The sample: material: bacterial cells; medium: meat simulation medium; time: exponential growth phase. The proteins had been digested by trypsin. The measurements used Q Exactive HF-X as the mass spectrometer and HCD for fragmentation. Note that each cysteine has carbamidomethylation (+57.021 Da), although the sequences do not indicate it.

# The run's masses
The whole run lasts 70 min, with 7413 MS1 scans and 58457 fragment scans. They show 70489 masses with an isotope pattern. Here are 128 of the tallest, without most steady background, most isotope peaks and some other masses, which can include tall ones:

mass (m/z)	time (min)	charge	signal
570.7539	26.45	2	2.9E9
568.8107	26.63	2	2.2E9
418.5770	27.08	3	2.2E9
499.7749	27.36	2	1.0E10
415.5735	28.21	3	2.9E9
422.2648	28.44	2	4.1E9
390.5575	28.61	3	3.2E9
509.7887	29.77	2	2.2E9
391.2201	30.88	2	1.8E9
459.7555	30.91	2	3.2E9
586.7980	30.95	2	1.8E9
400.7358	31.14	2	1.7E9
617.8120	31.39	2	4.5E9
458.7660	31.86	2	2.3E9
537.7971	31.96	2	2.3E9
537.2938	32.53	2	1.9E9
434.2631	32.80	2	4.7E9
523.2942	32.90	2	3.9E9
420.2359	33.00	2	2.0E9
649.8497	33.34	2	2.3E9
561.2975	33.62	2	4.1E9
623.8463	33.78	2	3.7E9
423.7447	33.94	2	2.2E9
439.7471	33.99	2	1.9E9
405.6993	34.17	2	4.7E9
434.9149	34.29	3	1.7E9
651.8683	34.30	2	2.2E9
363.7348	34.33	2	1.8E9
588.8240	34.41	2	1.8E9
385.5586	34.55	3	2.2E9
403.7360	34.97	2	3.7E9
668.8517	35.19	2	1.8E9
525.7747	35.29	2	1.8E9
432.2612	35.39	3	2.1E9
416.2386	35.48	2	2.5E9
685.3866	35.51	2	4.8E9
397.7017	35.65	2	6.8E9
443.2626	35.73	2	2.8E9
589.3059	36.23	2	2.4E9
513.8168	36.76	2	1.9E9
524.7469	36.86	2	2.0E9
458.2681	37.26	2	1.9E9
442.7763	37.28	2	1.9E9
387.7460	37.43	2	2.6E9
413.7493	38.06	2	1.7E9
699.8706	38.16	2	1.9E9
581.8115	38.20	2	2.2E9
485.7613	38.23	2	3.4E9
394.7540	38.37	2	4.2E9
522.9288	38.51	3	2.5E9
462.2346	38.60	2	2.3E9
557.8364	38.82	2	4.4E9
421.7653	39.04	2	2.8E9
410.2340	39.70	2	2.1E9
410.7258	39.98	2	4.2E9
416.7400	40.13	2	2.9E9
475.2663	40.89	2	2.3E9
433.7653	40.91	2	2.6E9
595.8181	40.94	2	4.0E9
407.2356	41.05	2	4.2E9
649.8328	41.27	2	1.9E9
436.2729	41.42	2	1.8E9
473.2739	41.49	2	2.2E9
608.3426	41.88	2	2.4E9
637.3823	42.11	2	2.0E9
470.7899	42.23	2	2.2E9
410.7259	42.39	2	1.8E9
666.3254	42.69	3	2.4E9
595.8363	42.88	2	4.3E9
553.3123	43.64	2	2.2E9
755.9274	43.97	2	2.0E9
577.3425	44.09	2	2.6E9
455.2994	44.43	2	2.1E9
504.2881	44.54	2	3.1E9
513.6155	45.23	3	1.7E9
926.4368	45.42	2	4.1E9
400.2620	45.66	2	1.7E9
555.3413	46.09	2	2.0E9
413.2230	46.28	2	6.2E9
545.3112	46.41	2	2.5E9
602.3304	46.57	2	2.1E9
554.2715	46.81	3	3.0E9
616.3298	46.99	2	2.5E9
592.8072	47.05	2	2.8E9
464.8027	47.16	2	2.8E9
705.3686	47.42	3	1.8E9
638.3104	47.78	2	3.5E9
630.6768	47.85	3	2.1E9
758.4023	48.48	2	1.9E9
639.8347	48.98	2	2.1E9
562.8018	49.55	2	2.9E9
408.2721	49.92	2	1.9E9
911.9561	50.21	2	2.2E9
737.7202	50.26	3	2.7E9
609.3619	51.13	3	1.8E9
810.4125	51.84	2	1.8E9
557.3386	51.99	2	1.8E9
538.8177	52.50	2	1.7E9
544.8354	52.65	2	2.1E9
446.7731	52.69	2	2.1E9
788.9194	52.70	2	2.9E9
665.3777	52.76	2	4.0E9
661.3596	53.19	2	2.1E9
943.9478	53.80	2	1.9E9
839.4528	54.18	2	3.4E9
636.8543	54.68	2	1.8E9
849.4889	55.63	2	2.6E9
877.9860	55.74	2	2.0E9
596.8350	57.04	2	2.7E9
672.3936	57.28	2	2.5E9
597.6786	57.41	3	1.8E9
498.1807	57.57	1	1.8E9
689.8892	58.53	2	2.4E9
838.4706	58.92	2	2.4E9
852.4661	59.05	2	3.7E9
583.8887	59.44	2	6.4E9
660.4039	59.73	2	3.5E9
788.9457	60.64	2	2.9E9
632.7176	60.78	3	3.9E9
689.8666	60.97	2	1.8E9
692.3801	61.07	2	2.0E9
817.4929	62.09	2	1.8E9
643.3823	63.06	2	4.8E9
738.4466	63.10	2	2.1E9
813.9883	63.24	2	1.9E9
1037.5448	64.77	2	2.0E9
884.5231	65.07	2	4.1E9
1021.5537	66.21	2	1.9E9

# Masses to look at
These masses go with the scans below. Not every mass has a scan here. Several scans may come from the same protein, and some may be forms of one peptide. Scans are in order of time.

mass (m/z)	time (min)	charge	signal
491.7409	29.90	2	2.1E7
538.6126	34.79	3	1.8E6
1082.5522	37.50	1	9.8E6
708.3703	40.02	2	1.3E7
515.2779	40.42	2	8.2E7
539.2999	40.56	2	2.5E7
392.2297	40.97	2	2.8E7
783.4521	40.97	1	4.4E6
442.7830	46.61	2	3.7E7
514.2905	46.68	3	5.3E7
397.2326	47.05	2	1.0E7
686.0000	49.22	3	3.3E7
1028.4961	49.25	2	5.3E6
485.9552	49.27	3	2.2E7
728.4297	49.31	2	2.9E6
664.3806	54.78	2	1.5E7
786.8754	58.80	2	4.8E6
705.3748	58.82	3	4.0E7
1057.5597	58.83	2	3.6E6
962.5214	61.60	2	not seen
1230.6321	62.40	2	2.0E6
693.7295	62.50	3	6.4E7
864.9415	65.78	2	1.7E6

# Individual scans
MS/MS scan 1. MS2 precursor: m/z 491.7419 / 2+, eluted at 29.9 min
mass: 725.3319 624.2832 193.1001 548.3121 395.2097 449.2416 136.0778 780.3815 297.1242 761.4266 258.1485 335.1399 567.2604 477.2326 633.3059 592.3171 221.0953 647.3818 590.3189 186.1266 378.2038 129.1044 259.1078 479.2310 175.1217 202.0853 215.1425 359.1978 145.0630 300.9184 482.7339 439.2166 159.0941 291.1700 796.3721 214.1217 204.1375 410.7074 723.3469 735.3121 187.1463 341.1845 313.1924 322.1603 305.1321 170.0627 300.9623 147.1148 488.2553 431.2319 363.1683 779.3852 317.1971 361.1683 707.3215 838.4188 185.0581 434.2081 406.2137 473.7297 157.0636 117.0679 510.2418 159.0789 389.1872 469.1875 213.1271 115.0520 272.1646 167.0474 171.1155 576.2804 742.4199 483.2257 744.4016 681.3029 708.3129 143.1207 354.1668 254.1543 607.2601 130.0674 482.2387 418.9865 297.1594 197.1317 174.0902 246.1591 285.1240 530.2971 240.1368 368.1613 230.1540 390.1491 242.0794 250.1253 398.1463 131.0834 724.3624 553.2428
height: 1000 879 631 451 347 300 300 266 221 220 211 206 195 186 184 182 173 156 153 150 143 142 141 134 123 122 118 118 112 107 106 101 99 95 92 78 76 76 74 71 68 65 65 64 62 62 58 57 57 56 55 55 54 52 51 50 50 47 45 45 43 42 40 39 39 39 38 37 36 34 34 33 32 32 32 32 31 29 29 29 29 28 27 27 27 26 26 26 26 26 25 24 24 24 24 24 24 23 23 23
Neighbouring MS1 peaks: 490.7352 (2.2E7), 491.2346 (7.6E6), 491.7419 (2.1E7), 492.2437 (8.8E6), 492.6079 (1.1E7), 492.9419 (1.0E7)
Identified fragments: 175.12: y1 | 395.21: y3 | 510.24: y4 | 567.26: y5 | 624.28: y6 | 725.33: y7 | 363.17: y7²⁺ | 838.42: y8 | 145.06: b2 | 258.15: b3 | 359.20: b4 | 607.26: y6-NH3 | 707.32: y7-H2O | 354.17: y7-H2O²⁺ | 410.71: y8-H2O²⁺ | 439.22: y9-H2O²⁺ | 240.14: b3-H2O | 341.18: b4-H2O | 117.07: a2 | 230.15: a3 | 482.73: precursor-H2O²⁺ | 483.23: precursor-NH3²⁺ | 254.15: int. GLT-H2O | 272.16: int. GLT | 136.08: Imm-Y
Proposed peptide: SGLTGGDGYR, near certain
Protein: L-serine dehydratase (sdaAA, A0A1D2LXS2)
Likely interfering peptide: GYNVVASSGK, 2+, precursor 491.26. Ions: 147.11: y1 | 204.14: y2 | 221.10: b2 | 291.17: y3 | 335.14: b3 | 378.20: y4 | 434.21: b4 | 449.24: y5 | 548.31: y6 | 647.38: y7 | 761.43: y8

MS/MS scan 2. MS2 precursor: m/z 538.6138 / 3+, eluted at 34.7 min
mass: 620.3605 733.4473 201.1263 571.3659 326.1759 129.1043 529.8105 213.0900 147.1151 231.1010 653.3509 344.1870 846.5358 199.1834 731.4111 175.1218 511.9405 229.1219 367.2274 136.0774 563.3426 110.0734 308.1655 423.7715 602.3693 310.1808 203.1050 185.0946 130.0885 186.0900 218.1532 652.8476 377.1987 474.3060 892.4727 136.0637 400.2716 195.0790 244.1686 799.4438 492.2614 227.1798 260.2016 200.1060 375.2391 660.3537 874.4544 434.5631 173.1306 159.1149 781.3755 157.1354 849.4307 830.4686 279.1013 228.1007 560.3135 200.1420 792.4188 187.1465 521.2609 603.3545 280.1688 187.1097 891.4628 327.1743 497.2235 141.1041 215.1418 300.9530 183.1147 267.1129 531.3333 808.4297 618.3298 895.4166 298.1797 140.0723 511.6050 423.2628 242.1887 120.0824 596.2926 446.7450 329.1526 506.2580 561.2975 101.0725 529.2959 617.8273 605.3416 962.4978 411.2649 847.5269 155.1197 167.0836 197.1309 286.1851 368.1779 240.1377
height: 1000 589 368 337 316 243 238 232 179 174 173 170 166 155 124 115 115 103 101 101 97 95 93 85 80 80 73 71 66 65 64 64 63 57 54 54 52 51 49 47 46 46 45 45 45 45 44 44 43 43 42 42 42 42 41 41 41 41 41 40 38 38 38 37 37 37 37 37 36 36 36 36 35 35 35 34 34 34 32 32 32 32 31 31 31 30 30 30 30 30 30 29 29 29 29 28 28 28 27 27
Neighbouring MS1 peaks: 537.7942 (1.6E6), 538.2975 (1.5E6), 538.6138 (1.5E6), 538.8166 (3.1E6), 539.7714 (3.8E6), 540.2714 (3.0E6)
Identified fragments: 175.12: y1 | 375.24: y3 | 474.31: y4 | 571.37: y5 | 286.19: y5²⁺ | 368.18: b3 | 497.22: b4 | 596.29: b5 | 781.38: b7 | 895.42: b8 | 101.07: Imm-Q | 110.07: Imm-H
Proposed peptide: VMHEVGQNM(ox)PVSLR as its M+1 isotope, very likely
Protein: L-serine dehydratase (sdaAA, A0A1D2LXS2)

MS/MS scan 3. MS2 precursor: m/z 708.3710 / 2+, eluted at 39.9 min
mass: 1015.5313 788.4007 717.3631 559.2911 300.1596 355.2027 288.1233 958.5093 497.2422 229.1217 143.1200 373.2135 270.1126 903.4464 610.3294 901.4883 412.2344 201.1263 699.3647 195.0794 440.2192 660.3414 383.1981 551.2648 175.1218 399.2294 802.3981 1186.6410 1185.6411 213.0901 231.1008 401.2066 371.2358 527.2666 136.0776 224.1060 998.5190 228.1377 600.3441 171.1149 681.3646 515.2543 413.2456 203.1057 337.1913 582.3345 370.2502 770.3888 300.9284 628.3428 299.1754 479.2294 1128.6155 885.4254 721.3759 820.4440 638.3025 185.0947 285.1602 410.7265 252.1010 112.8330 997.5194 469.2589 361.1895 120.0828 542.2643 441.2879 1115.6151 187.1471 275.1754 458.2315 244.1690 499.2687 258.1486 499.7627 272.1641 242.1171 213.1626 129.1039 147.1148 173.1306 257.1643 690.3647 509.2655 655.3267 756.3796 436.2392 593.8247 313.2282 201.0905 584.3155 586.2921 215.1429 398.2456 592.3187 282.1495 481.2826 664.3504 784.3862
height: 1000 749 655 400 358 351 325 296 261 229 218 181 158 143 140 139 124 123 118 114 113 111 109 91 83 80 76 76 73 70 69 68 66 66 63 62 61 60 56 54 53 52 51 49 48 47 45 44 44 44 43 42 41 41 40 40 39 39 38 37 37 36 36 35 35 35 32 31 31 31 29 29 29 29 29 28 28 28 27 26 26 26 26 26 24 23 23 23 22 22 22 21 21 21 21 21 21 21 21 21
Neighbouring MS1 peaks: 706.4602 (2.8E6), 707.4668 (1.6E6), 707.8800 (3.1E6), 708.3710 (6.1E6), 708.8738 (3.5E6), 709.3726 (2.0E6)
Identified fragments: 175.12: y1 | 361.19: y3 | 559.29: y5 | 660.34: y6 | 717.36: y7 | 788.40: y8 | 901.49: y9 | 958.51: y10 | 1015.53: y11 | 1128.62: y12 | 1185.64: y13 | 231.10: b2 | 288.12: b3 | 401.21: b4 | 458.23: b5 | 515.25: b6 | 628.34: b7 | 542.26: y5-NH3 | 770.39: y8-H2O | 997.52: y11-H2O | 499.27: y11-H2O²⁺ | 584.32: y13-H2O²⁺ | 213.09: b2-H2O | 270.11: b3-H2O | 383.20: b4-H2O | 440.22: b5-H2O | 497.24: b6-H2O | 610.33: b7-H2O | 681.36: b8-H2O | 203.11: a2 | 373.21: a4 | 600.34: a7 | 143.12: int. GI-CO | 171.11: int. GI | 228.14: int. GIG | 272.16: int. TGI | 282.15: int. TPT-H2O | 285.16: int. GIGG | 299.18: int. GGLA | 300.16: int. TPT | 1186.64: y13 13C
Proposed peptide: ETGIGGLAGTPTGER, near certain
Protein: L-serine dehydratase (sdaAA, A0A1D2LXS2)

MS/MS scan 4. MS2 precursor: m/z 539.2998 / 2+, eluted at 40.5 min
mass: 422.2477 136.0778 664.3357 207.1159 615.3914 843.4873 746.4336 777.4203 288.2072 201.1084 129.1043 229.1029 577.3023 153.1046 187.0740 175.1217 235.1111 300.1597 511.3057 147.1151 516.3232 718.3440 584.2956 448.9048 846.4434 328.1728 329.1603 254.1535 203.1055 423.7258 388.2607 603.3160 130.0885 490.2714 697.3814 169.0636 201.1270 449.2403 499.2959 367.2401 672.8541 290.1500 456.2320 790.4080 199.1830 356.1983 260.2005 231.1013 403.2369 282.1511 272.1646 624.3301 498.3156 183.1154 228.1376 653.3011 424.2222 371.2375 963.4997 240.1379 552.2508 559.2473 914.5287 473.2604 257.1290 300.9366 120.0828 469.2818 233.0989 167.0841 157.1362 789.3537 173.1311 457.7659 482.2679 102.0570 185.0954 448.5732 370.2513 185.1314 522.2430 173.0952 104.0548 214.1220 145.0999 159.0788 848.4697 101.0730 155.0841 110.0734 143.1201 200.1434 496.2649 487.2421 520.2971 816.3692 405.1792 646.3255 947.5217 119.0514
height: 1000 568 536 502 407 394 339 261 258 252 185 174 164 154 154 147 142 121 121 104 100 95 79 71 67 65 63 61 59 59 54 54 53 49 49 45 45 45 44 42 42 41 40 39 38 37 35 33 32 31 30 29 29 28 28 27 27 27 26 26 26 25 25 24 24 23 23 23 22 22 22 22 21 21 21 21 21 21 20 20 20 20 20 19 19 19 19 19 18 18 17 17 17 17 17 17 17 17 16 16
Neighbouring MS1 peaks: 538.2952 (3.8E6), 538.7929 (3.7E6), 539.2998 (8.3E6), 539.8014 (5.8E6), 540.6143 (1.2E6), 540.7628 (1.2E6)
Identified fragments: 147.12: y1 | 260.20: y2 | 388.26: y3 | 516.32: y4 | 615.39: y5 | 746.43: y6 | 843.49: y7 | 422.25: y7²⁺ | 914.53: y8 | 457.77: y8²⁺ | 235.11: b2 | 129.10: y1-H2O | 130.09: y1-NH3 | 370.25: y3-H2O | 371.24: y3-NH3 | 499.30: y4-NH3 | 207.12: a2 | 200.14: int. VQ-CO | 201.11: int. PM-CO | 228.14: int. VQ | 229.10: int. PM | 257.13: int. QQ | 328.17: int. PMV | 356.20: int. VQQ | 456.23: int. PMVQ | 469.28: int. VQQL | 487.24: int. MVQQ | 584.30: int. PMVQQ | 697.38: int. PMVQQL | 101.07: Imm-Q | 104.05: Imm-M | 136.08: Imm-Y
Proposed peptide: YAPMVQQLK, near certain
Protein: Gfo/Idh/MocA family oxidoreductase (CNY62_00460, A0A1D2KSX1)

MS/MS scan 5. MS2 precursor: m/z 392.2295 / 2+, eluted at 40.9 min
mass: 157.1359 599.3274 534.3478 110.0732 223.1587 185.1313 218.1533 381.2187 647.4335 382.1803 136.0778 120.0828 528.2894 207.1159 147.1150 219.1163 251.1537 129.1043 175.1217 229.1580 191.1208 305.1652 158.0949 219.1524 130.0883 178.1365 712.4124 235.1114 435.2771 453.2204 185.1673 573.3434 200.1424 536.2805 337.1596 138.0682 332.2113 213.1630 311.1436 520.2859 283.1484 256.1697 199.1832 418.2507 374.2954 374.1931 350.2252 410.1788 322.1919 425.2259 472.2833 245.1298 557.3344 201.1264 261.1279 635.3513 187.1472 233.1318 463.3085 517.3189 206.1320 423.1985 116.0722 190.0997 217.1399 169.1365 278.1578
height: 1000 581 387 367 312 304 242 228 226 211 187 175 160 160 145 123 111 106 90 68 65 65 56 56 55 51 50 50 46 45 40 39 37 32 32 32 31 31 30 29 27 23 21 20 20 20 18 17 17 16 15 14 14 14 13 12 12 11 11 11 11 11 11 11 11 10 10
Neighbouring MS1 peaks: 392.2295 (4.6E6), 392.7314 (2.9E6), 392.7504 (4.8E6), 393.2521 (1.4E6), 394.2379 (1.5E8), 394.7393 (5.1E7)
Identified fragments: 147.12: y1 | 218.15: y2 | 381.22: y3 | 528.29: y4 | 599.33: y5 | 712.41: y6 | 185.13: b2 | 256.17: b3 | 129.10: y1-H2O | 130.09: y1-NH3 | 200.14: y2-H2O | 201.13: y2-NH3 | 157.14: a2 | 191.12: int. AF-CO | 207.12: int. YA-CO | 219.12: int. AF | 235.11: int. YA | 283.15: int. FY-CO | 311.14: int. FY | 382.18: int. AFY | 453.22: int. AFYA | 120.08: Imm-F | 136.08: Imm-Y
Proposed peptide: ALAFYAK, near certain
Protein: N-acetyltransferase (CNY62_09515, A0A291KI78)

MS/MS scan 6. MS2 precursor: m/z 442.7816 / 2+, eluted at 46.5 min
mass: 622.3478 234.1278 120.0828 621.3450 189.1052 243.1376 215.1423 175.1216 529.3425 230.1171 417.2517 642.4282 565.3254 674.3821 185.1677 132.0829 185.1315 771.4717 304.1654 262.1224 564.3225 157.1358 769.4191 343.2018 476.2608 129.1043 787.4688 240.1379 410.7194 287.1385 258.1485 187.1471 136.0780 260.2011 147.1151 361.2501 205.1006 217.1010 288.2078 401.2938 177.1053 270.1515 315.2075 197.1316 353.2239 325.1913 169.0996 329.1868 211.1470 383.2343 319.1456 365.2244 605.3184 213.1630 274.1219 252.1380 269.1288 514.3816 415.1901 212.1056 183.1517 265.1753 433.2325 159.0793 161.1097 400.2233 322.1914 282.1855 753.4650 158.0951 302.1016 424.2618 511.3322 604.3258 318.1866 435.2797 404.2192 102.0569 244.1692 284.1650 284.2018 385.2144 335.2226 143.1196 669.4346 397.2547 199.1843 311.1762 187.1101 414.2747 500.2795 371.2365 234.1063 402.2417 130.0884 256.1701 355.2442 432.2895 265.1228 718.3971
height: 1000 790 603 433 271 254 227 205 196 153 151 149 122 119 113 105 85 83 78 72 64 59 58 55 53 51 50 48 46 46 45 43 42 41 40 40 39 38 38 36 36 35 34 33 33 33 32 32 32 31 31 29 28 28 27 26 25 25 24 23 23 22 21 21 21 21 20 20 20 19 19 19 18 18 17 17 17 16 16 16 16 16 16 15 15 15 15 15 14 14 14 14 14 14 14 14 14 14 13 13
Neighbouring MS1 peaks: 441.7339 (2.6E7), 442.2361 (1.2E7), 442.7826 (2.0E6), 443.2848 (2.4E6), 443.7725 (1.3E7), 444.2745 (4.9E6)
Identified fragments: 147.12: y1 | 260.20: y2 | 361.25: y3 | 432.29: y4 | 529.34: y5 | 265.18: y5²⁺ | 642.43: y6 | 771.47: y7 | 243.14: b2 | 129.10: y1-H2O | 130.09: y1-NH3 | 414.27: y4-H2O | 511.33: y5-H2O | 256.17: y5-H2O²⁺ | 753.47: y7-H2O | 215.14: a2 | 102.06: Imm-E
Proposed peptide: IELPATLK, near certain
Protein: N-acetyltransferase (CNY62_09515, A0A291KI78)

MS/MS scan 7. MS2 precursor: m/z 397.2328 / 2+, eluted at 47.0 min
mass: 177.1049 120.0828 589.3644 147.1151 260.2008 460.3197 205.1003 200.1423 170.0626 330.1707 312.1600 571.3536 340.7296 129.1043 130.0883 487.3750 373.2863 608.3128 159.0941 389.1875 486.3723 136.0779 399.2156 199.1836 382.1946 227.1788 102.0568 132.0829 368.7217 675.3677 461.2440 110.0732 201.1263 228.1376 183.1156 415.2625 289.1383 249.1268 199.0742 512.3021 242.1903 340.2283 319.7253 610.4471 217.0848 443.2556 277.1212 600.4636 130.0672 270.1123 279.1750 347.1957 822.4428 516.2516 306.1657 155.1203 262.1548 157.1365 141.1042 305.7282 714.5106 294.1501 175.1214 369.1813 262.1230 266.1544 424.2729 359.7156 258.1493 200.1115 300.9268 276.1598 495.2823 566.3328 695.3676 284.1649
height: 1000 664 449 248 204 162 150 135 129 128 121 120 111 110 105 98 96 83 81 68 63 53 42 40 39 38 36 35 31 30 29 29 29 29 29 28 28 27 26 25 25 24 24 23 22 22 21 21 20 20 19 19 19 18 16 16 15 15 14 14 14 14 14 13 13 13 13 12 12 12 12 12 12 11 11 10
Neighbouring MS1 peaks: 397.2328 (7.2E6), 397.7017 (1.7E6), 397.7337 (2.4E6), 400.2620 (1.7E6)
Identified fragments: 147.12: y1 | 260.20: y2 | 373.29: y3 | 460.32: y4 | 589.36: y5 | 368.72: y6²⁺ | 205.10: b2 | 129.10: y1-H2O | 130.09: y1-NH3 | 242.19: y2-H2O | 571.35: y5-H2O | 359.72: y6-H2O²⁺ | 516.25: b5-H2O | 177.10: a2 | 183.12: int. SL-H2O | 199.07: int. ES-H2O | 199.18: int. LI-CO | 201.13: int. SL | 217.08: int. ES | 227.18: int. LI | 249.13: int. FE-CO | 277.12: int. FE | 312.16: int. ESL-H2O | 330.17: int. ESL | 443.26: int. ESLI | 102.06: Imm-E | 120.08: Imm-F
Proposed peptide: GFESLIK, very likely
Protein: Gfo/Idh/MocA family oxidoreductase (CNY62_00460, A0A1D2KSX1)

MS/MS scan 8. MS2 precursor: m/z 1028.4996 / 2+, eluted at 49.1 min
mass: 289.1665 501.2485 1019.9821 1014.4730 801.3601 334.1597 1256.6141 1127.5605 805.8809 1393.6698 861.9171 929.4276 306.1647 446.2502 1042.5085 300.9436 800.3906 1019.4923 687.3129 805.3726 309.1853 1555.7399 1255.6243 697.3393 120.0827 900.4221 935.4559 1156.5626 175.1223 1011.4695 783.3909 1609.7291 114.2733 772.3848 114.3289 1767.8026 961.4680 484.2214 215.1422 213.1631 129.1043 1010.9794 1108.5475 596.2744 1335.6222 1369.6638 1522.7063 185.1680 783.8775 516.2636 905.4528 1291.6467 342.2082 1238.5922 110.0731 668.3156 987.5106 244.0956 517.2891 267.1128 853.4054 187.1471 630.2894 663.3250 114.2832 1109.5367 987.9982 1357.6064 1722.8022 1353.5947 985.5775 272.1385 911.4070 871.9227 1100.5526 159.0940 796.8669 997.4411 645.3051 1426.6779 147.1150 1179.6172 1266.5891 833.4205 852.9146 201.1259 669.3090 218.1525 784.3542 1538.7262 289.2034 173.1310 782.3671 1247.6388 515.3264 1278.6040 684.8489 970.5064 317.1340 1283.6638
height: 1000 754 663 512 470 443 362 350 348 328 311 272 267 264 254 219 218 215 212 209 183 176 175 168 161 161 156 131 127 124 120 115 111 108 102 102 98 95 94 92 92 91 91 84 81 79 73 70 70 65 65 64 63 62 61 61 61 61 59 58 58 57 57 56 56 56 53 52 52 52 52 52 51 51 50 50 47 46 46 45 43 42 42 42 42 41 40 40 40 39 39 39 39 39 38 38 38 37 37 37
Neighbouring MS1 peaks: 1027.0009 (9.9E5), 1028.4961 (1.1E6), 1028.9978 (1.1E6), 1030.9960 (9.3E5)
Identified fragments: 175.12: y1 | 289.17: y2 | 501.25: y4 | 630.29: y5 | 687.31: y6 | 801.36: y7 | 900.42: y8 | 1014.47: y9 | 1127.56: y10 | 1256.61: y11 | 1393.67: y12 | 697.34: y12²⁺ | 1522.71: y13 | 1609.73: y14 | 805.37: y14²⁺ | 1722.80: y15 | 861.92: y15²⁺ | 935.46: y16²⁺ | 334.16: b2 | 663.33: b5 | 800.39: b6 | 929.43: b7 | 1042.51: b8 | 1156.56: b9 | 1255.62: b10 | 1369.66: b11 | 1426.68: b12 | 1555.74: b13 | 1767.80: b15 | 272.14: y2-NH3 | 484.22: y4-NH3 | 669.31: y6-H2O | 997.44: y9-NH3 | 1109.54: y10-H2O | 796.87: y14-NH3²⁺ | 852.91: y15-H2O²⁺ | 853.41: y15-NH3²⁺ | 516.26: b4-H2O | 645.31: b5-H2O | 782.37: b6-H2O | 911.41: b7-H2O | 1238.59: b10-NH3 | 1538.73: b13-NH3 | 306.16: a2 | 772.38: a6 | 1019.49: precursor-H2O²⁺ | 1019.98: precursor-NH3²⁺ | 173.13: int. LS-CO | 201.13: int. LS | 267.11: int. EH | 110.07: Imm-H | 120.08: Imm-F | 159.09: Imm-W | 805.88: y14²⁺ 13C
Proposed peptide: WFLSEHEINVNGEPDNR, near certain
Protein: Uncharacterized protein (CNY62_05930, A0A1D2KFJ4)

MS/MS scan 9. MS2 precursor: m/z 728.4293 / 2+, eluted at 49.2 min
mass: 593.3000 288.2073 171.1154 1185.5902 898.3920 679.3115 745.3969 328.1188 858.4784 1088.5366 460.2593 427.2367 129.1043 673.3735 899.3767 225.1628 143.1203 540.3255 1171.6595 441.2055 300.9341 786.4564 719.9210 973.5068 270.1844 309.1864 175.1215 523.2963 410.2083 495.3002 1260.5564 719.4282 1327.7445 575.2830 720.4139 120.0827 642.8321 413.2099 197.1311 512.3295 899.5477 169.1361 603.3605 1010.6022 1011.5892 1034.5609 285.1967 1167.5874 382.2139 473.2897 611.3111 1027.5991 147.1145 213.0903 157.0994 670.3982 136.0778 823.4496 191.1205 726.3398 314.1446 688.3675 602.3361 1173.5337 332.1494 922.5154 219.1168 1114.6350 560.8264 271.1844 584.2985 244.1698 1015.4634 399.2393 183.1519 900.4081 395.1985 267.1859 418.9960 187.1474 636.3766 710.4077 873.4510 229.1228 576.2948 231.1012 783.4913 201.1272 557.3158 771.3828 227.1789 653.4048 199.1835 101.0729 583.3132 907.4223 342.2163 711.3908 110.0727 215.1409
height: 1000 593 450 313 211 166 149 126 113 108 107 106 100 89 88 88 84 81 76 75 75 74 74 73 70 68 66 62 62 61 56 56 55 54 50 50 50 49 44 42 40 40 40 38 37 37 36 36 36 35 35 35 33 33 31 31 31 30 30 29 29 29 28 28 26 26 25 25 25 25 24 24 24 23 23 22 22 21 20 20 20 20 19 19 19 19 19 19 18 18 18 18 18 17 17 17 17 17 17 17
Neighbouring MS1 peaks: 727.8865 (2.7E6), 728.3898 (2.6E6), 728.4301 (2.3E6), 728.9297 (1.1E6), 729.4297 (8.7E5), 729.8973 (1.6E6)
Identified fragments: 175.12: y1 | 473.29: y4 | 602.34: y5 | 673.37: y6 | 786.46: y7 | 899.55: y8 | 1027.60: y9 | 1114.64: y10 | 1171.66: y11 | 1327.74: y13 | 285.20: b3 | 342.22: b4 | 557.32: b6 | 670.40: b7 | 783.49: b8 | 267.19: b3-H2O | 719.43: precursor-H2O²⁺ | 719.92: precursor-NH3²⁺ | 101.07: Imm-Q
Proposed peptide: KGVGSQLIAEALNR, very likely
Protein: N-acetyltransferase (CNY62_09515, A0A291KI78)

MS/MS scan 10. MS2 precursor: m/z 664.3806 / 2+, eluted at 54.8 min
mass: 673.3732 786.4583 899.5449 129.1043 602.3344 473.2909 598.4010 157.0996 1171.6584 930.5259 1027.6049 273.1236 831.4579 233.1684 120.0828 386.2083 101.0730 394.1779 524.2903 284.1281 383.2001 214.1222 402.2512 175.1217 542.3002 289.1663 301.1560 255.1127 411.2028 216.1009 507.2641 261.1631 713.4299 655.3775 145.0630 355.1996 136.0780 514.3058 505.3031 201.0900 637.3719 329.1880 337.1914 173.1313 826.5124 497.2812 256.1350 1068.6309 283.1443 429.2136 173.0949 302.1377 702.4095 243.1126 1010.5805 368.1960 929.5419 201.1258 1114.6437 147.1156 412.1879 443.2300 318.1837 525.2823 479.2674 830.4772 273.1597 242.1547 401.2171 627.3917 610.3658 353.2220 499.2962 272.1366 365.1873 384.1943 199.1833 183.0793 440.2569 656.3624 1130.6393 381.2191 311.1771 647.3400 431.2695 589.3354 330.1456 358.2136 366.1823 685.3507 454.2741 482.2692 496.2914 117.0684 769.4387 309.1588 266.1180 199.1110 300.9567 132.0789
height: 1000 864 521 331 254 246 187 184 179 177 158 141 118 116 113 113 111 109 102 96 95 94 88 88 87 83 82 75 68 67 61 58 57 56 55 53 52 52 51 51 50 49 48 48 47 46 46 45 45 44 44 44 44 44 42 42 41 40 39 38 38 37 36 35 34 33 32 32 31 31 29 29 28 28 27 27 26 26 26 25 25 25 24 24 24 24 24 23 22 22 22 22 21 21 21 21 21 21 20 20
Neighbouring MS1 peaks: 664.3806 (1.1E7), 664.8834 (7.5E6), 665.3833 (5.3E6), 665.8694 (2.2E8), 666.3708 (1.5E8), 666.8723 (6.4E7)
Compared with scan 9, the neutral mass is about 128.10 Da lighter. Recurring here: scan 9's y4, y5, y6, y7, y8, y9, y10 and y11. Shifted by that mass: scan 9's b3 to 157.10 (b2 here), b4 to 214.12 (b3 here), b6 to 429.21 (b5 here), b7 to 542.30 (b6 here).
Identified fragments: 175.12: y1 | 289.17: y2 | 402.25: y3 | 473.29: y4 | 602.33: y5 | 673.37: y6 | 337.19: y6²⁺ | 786.46: y7 | 899.54: y8 | 1027.60: y9 | 514.31: y9²⁺ | 1114.64: y10 | 1171.66: y11 | 157.10: b2 | 214.12: b3 | 301.16: b4 | 429.21: b5 | 542.30: b6 | 272.14: y2-NH3 | 769.44: y7-NH3 | 1010.58: y9-NH3 | 505.30: y9-H2O²⁺ | 283.14: b4-H2O | 411.20: b5-H2O | 412.19: b5-NH3 | 524.29: b6-H2O | 637.37: b7-H2O | 129.10: a2 | 273.16: a4 | 401.22: a5 | 117.07: int. GS-CO | 145.06: int. GS | 173.09: int. AE-CO | 183.08: int. AE-H2O | 201.09: int. AE | 216.10: int. SQ | 242.15: int. QL | 255.11: int. GSQ-H2O | 273.12: int. GSQ | 311.18: int. SQL-H2O | 329.19: int. SQL | 386.21: int. GSQL | 101.07: Imm-Q
Proposed peptide: GVGSQLIAEALNR, near certain
Protein: N-acetyltransferase (CNY62_09515, A0A291KI78)

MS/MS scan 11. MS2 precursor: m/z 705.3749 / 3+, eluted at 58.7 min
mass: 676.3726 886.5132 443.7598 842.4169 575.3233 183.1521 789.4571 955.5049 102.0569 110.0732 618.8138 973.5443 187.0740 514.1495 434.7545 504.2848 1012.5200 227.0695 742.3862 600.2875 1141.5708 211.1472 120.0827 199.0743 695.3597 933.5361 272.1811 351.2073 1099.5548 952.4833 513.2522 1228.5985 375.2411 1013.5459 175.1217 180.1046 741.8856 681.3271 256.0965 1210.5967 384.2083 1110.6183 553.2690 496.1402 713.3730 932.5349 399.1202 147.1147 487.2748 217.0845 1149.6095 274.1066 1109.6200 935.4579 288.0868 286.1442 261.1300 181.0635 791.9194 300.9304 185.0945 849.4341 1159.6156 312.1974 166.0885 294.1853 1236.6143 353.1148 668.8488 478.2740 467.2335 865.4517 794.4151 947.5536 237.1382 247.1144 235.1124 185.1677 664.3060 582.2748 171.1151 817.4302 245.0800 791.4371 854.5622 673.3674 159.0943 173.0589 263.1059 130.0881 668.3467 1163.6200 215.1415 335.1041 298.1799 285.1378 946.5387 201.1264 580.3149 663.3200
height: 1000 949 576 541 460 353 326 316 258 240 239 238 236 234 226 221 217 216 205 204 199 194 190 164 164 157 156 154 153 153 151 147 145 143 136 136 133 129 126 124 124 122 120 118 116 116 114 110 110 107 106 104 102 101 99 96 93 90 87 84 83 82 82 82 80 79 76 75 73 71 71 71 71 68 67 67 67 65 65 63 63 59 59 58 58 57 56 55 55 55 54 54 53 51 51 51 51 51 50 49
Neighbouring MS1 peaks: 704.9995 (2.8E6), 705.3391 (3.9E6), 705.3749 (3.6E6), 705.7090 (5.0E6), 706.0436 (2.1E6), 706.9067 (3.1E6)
Identified fragments: 175.12: y1 | 375.24: y3 | 504.28: y4 | 575.32: y5 | 676.37: y6 | 789.46: y7 | 886.51: y8 | 443.76: y8²⁺ | 973.54: y9 | 487.27: y9²⁺ | 1159.62: y11 | 580.31: y11²⁺ | 263.11: b2 | 513.25: b4 | 600.29: b5 | 713.37: b6 | 842.42: b7 | 955.50: b8 | 1012.52: b9 | 1141.57: b10 | 1228.60: b11 | 434.75: y8-H2O²⁺ | 478.27: y9-H2O²⁺ | 582.27: b5-H2O | 695.36: b6-H2O | 1210.60: b11-H2O | 235.11: a2 | 171.12: int. IG | 183.15: int. PL-CO | 185.09: int. SP | 187.07: int. GE | 199.07: int. ES-H2O | 201.13: int. SI | 211.15: int. PL | 215.14: int. LT | 217.08: int. ES | 256.10: int. GES-H2O | 274.11: int. GES | 298.18: int. SPL | 312.20: int. PLT | 467.23: int. HSIE | 102.06: Imm-E | 110.07: Imm-H | 120.08: Imm-F
Proposed peptide: DFIHSIEIGESPLTAESIR, near certain
Protein: Gfo/Idh/MocA family oxidoreductase (CNY62_00460, A0A1D2KSX1)
Likely interfering peptide: EDGDDVFVHFSAIQSDGFK, 3+, precursor 705.00. Ions: 147.11: y1 | 245.08: b2 | 294.19: y2 | 351.21: y3 | 553.27: y5 | 681.33: y6 | 794.42: y7 | 865.45: y8 | 952.48: y9 | 1099.55: y10 | 1236.61: y11

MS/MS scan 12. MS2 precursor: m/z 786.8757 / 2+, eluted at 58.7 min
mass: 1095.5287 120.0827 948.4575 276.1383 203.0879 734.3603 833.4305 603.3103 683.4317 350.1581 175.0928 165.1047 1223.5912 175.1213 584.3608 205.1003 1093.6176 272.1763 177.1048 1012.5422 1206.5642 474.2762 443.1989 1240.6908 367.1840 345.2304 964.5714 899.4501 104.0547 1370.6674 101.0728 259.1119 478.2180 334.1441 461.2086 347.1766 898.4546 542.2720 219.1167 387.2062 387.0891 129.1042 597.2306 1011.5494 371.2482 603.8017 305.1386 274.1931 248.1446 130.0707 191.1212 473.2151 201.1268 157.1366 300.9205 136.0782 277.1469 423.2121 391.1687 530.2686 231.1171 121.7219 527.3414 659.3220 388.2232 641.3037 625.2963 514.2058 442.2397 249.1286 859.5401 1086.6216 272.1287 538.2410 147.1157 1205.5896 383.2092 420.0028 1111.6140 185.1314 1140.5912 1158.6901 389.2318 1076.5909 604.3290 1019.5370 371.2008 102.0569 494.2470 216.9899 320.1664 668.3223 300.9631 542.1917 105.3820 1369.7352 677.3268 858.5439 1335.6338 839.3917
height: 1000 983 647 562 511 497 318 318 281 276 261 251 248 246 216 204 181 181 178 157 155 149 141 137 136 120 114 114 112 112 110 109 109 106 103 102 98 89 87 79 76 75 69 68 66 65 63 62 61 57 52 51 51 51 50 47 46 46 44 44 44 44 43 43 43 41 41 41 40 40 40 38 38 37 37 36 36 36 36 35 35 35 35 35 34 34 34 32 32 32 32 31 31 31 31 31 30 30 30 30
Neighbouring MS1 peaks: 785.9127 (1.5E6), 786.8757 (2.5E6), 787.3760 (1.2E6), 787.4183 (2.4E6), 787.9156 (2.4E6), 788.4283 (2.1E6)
Identified fragments: 175.12: y1 | 274.19: y2 | 345.23: y3 | 474.28: y4 | 734.36: y6 | 833.43: y7 | 948.46: y8 | 1095.53: y9 | 1223.59: y10 | 1370.67: y11 | 203.09: b2 | 350.16: b3 | 478.22: b4 | 839.39: b7 | 1205.59: y10-H2O | 1206.56: y10-NH3 | 677.33: y11-NH3²⁺ | 175.09: a2 | 191.12: int. AF-CO | 219.12: int. AF | 231.12: int. VM | 248.14: int. FQ-CO | 276.14: int. FQ | 347.18: int. AFQ | 391.17: int. QFD | 423.21: int. FQF | 494.25: int. AFQF | 538.24: int. FQFD | 101.07: Imm-Q | 102.06: Imm-E | 104.05: Imm-M | 120.08: Imm-F
Proposed peptide: MAFQFDVMEEAVR, near certain
Protein: L-serine dehydratase (sdaAA, A0A1D2LXS2)

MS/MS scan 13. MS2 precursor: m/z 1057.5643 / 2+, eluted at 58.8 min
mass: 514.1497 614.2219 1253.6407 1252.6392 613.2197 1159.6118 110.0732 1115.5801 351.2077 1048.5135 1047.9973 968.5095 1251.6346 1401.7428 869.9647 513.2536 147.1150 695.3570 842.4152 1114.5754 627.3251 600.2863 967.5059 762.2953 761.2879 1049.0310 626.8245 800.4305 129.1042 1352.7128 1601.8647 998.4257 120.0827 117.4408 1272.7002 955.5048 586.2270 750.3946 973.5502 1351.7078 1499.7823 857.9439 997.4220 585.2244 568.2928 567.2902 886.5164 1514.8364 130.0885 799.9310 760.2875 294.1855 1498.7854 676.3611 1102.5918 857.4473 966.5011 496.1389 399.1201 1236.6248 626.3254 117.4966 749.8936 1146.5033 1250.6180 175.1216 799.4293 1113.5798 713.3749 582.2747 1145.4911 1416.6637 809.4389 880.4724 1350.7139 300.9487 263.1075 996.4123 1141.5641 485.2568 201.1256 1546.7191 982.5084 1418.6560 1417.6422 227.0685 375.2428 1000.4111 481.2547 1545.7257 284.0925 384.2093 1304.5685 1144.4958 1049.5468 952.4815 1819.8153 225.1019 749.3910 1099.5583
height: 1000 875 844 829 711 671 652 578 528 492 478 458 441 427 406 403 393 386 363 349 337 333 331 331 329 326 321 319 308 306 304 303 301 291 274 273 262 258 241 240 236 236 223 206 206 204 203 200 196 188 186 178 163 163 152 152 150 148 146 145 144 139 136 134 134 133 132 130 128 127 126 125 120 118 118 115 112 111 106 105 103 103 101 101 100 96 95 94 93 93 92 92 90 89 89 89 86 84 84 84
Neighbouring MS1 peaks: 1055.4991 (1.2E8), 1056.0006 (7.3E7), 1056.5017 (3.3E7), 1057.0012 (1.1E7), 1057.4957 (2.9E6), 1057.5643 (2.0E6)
Same neutral mass as scan 11, at another charge and at about the same time. Recurring here: that scan's b7, b8, b10, y1, y3, y8, y9 and y11.
Identified fragments: 175.12: y1 | 375.24: y3 | 886.52: y8 | 973.55: y9 | 1102.59: y10 | 1159.61: y11 | 1272.70: y12 | 1401.74: y13 | 1514.84: y14 | 1601.86: y15 | 869.96: y16²⁺ | 263.11: b2 | 513.25: b4 | 600.29: b5 | 713.37: b6 | 842.42: b7 | 955.50: b8 | 1141.56: b10 | 582.27: b5-H2O | 695.36: b6-H2O | 485.26: a4 | 1113.58: a10 | 110.07: Imm-H | 120.08: Imm-F
Proposed peptide: DFIHSIEIGESPLTAESIR, very likely
Protein: Gfo/Idh/MocA family oxidoreductase (CNY62_00460, A0A1D2KSX1)

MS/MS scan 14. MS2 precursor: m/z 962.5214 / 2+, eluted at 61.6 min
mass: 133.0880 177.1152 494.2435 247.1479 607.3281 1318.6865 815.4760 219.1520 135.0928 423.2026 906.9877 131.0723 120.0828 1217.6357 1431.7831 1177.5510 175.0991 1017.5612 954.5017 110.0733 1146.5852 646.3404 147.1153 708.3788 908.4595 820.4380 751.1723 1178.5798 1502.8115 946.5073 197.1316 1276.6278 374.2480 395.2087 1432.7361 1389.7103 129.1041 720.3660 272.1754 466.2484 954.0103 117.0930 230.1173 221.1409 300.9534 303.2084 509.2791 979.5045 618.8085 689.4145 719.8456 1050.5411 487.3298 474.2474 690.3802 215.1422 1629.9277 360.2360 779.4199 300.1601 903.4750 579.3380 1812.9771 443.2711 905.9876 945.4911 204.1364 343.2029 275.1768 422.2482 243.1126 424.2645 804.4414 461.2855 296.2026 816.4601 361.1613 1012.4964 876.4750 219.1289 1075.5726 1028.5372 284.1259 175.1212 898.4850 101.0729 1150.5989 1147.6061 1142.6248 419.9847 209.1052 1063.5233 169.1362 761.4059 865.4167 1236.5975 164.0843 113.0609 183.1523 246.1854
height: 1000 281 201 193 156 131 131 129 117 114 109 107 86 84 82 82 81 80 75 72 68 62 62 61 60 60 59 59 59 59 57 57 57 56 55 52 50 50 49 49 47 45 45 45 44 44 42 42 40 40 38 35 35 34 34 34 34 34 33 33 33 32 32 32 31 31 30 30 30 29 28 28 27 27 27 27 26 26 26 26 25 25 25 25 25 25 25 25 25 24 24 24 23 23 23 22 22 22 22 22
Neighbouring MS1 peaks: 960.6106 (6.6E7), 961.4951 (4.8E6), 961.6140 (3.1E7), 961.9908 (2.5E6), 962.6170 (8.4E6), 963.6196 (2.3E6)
Identified fragments: 147.12: y1 | 246.19: y2 | 303.21: y3 | 374.25: y4 | 487.33: y5 | 689.41: y7 | 804.44: y8 | 946.51: y10 | 1017.56: y11 | 509.28: y11²⁺ | 1146.59: y12 | 1217.64: y13 | 1318.69: y14 | 1431.78: y15 | 1502.81: y16 | 820.44: y17²⁺ | 129.10: y1-H2O | 761.41: b8-NH3 | 954.01: precursor-NH3²⁺ | 110.07: Imm-H
Proposed peptide: NGLHALTAEAAADMALAGVK, very likely
Protein: L-serine dehydratase (sdaAA, A0A1D2LXS2)
Likely interfering peptide: FVITQMLNQPLGGVIVNCGSIHSFAGK, 3+, precursor 963.18. Ions: 204.14: y2 | 247.15: b2 | 275.18: y3 | 360.24: b3 | 422.25: y4 | 461.29: b4 | 646.34: y6 | 1075.57: b9 | 1276.63: y12 | 1389.71: y13 | 1812.98: y18

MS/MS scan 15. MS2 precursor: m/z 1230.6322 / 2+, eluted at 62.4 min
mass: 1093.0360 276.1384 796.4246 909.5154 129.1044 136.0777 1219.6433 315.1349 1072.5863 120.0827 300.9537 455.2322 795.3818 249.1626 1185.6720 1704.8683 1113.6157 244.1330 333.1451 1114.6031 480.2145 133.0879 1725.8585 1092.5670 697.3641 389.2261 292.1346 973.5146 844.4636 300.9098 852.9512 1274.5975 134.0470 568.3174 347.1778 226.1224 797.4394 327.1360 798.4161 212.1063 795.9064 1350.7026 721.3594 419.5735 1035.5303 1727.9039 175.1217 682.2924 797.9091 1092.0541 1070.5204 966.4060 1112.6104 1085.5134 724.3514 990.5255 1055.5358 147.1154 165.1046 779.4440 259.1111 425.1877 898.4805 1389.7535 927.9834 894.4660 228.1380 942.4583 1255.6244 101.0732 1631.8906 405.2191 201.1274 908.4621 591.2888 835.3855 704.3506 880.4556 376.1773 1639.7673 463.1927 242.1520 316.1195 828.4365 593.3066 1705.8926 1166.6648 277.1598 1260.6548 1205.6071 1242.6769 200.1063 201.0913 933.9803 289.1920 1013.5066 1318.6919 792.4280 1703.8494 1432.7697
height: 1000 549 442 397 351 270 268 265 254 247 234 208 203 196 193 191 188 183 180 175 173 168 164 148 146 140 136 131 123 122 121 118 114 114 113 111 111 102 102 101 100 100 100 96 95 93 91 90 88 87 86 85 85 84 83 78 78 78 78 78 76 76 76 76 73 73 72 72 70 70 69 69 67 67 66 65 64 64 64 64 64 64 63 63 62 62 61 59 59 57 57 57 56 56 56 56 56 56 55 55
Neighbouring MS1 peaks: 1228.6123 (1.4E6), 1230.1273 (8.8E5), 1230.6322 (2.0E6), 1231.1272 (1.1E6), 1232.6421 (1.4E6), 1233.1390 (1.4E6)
Identified fragments: 134.05: y1 | 333.15: y3 | 480.21: y4 | 593.31: y5 | 721.36: y6 | 1274.60: y11 | 1092.05: y19²⁺ | 277.16: b2 | 844.46: b7 | 973.51: b8 | 1072.59: b9 | 1185.67: b10 | 1242.68: b11 | 1389.75: b12 | 933.98: b16²⁺ | 990.53: b17²⁺ | 315.13: y3-H2O | 316.12: y3-NH3 | 463.19: y4-NH3 | 249.16: a2 | 327.14: int. PND | 347.18: int. FQA | 389.23: int. QIF | 405.22: int. YQI | 455.23: int. PNDK | 568.32: int. PNDKI | 697.36: int. PNDKIE | 101.07: Imm-Q | 120.08: Imm-F | 136.08: Imm-Y
Proposed peptide: LYPNDKIEVIGFGEYQIFQAD as its M+1 isotope, near certain
Protein: Uncharacterized protein (CNY62_05930, A0A1D2KFJ4)

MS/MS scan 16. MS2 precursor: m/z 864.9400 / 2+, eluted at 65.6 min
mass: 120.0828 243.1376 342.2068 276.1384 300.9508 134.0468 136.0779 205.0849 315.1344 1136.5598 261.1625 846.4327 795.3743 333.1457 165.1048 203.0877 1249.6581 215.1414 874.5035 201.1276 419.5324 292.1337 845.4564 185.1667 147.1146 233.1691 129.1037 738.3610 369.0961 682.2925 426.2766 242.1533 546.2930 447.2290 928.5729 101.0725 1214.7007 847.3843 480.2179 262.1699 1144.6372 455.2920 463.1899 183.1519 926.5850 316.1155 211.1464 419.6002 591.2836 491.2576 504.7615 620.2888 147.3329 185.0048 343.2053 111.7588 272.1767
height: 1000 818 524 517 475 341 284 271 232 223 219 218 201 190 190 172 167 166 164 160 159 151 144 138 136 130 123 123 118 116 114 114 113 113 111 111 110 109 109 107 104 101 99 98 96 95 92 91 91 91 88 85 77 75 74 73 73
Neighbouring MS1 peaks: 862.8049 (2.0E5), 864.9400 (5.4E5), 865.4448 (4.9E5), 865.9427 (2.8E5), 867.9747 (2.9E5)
Identified fragments: 134.05: y1 | 205.08: y2 | 333.15: y3 | 480.22: y4 | 243.14: b2 | 342.21: b3 | 455.29: b4 | 845.46: b8 | 1249.66: b11 | 315.13: y3-H2O | 316.12: y3-NH3 | 463.19: y4-NH3 | 215.14: a2 | 233.17: int. IF-CO | 242.15: int. QI | 261.16: int. IF | 276.14: int. FQ | 292.13: int. YQ | 101.07: Imm-Q | 120.08: Imm-F | 136.08: Imm-Y
Proposed peptide: IEVIGFGEYQIFQAD, near certain
Protein: Uncharacterized protein (CNY62_05930, A0A1D2KFJ4)

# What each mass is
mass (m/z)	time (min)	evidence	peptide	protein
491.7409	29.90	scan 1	SGLTGGDGYR	sdaAA
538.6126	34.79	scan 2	VMHEVGQNM(ox)PVSLR as its M+1 isotope	sdaAA
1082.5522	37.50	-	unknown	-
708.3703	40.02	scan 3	ETGIGGLAGTPTGER	sdaAA
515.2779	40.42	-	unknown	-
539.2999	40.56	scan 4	YAPMVQQLK	Gfo/Idh/MocA family oxidoreductase (A0A1D2KSX1)
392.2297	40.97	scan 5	ALAFYAK	N-acetyltransferase (A0A291KI78)
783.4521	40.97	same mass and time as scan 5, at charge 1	ALAFYAK	N-acetyltransferase (A0A291KI78)
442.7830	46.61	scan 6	IELPATLK	N-acetyltransferase (A0A291KI78)
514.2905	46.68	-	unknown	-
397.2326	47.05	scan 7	GFESLIK	Gfo/Idh/MocA family oxidoreductase (A0A1D2KSX1)
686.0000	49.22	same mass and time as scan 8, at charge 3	WFLSEHEINVNGEPDNR	Uncharacterized protein (A0A1D2KFJ4)
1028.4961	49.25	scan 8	WFLSEHEINVNGEPDNR	Uncharacterized protein (A0A1D2KFJ4)
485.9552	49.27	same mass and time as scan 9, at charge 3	KGVGSQLIAEALNR	N-acetyltransferase (A0A291KI78)
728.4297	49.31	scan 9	KGVGSQLIAEALNR	N-acetyltransferase (A0A291KI78)
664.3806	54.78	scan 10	GVGSQLIAEALNR	N-acetyltransferase (A0A291KI78)
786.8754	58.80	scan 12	MAFQFDVMEEAVR	sdaAA
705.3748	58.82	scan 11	DFIHSIEIGESPLTAESIR	Gfo/Idh/MocA family oxidoreductase (A0A1D2KSX1)
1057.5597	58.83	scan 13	DFIHSIEIGESPLTAESIR	Gfo/Idh/MocA family oxidoreductase (A0A1D2KSX1)
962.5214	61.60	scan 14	NGLHALTAEAAADMALAGVK	sdaAA
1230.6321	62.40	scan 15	LYPNDKIEVIGFGEYQIFQAD as its M+1 isotope	Uncharacterized protein (A0A1D2KFJ4)
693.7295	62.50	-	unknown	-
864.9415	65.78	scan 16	IEVIGFGEYQIFQAD	Uncharacterized protein (A0A1D2KFJ4)

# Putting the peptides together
- Scans 1, 2, 3, 12 and 14: 5 peptides of L-serine dehydratase (sdaAA, A0A1D2LXS2). These scans cover residues 43-55, 66-75, 225-244 and 255-283 of its 300 residues.
- Scans 4, 7, 11 and 13: 3 peptides of Gfo/Idh/MocA family oxidoreductase (CNY62_00460, A0A1D2KSX1). These scans cover residues 125-133 and 262-287 of its 303 residues.
- Scans 5, 6, 9 and 10: 4 peptides of N-acetyltransferase (CNY62_09515, A0A291KI78). These scans cover residues 83-104 and 112-118 of its 141 residues.
- Scans 8, 15 and 16: 3 peptides of Uncharacterized protein (CNY62_05930, A0A1D2KFJ4). These scans cover residues 31-47 and 52-72 of its 72 residues.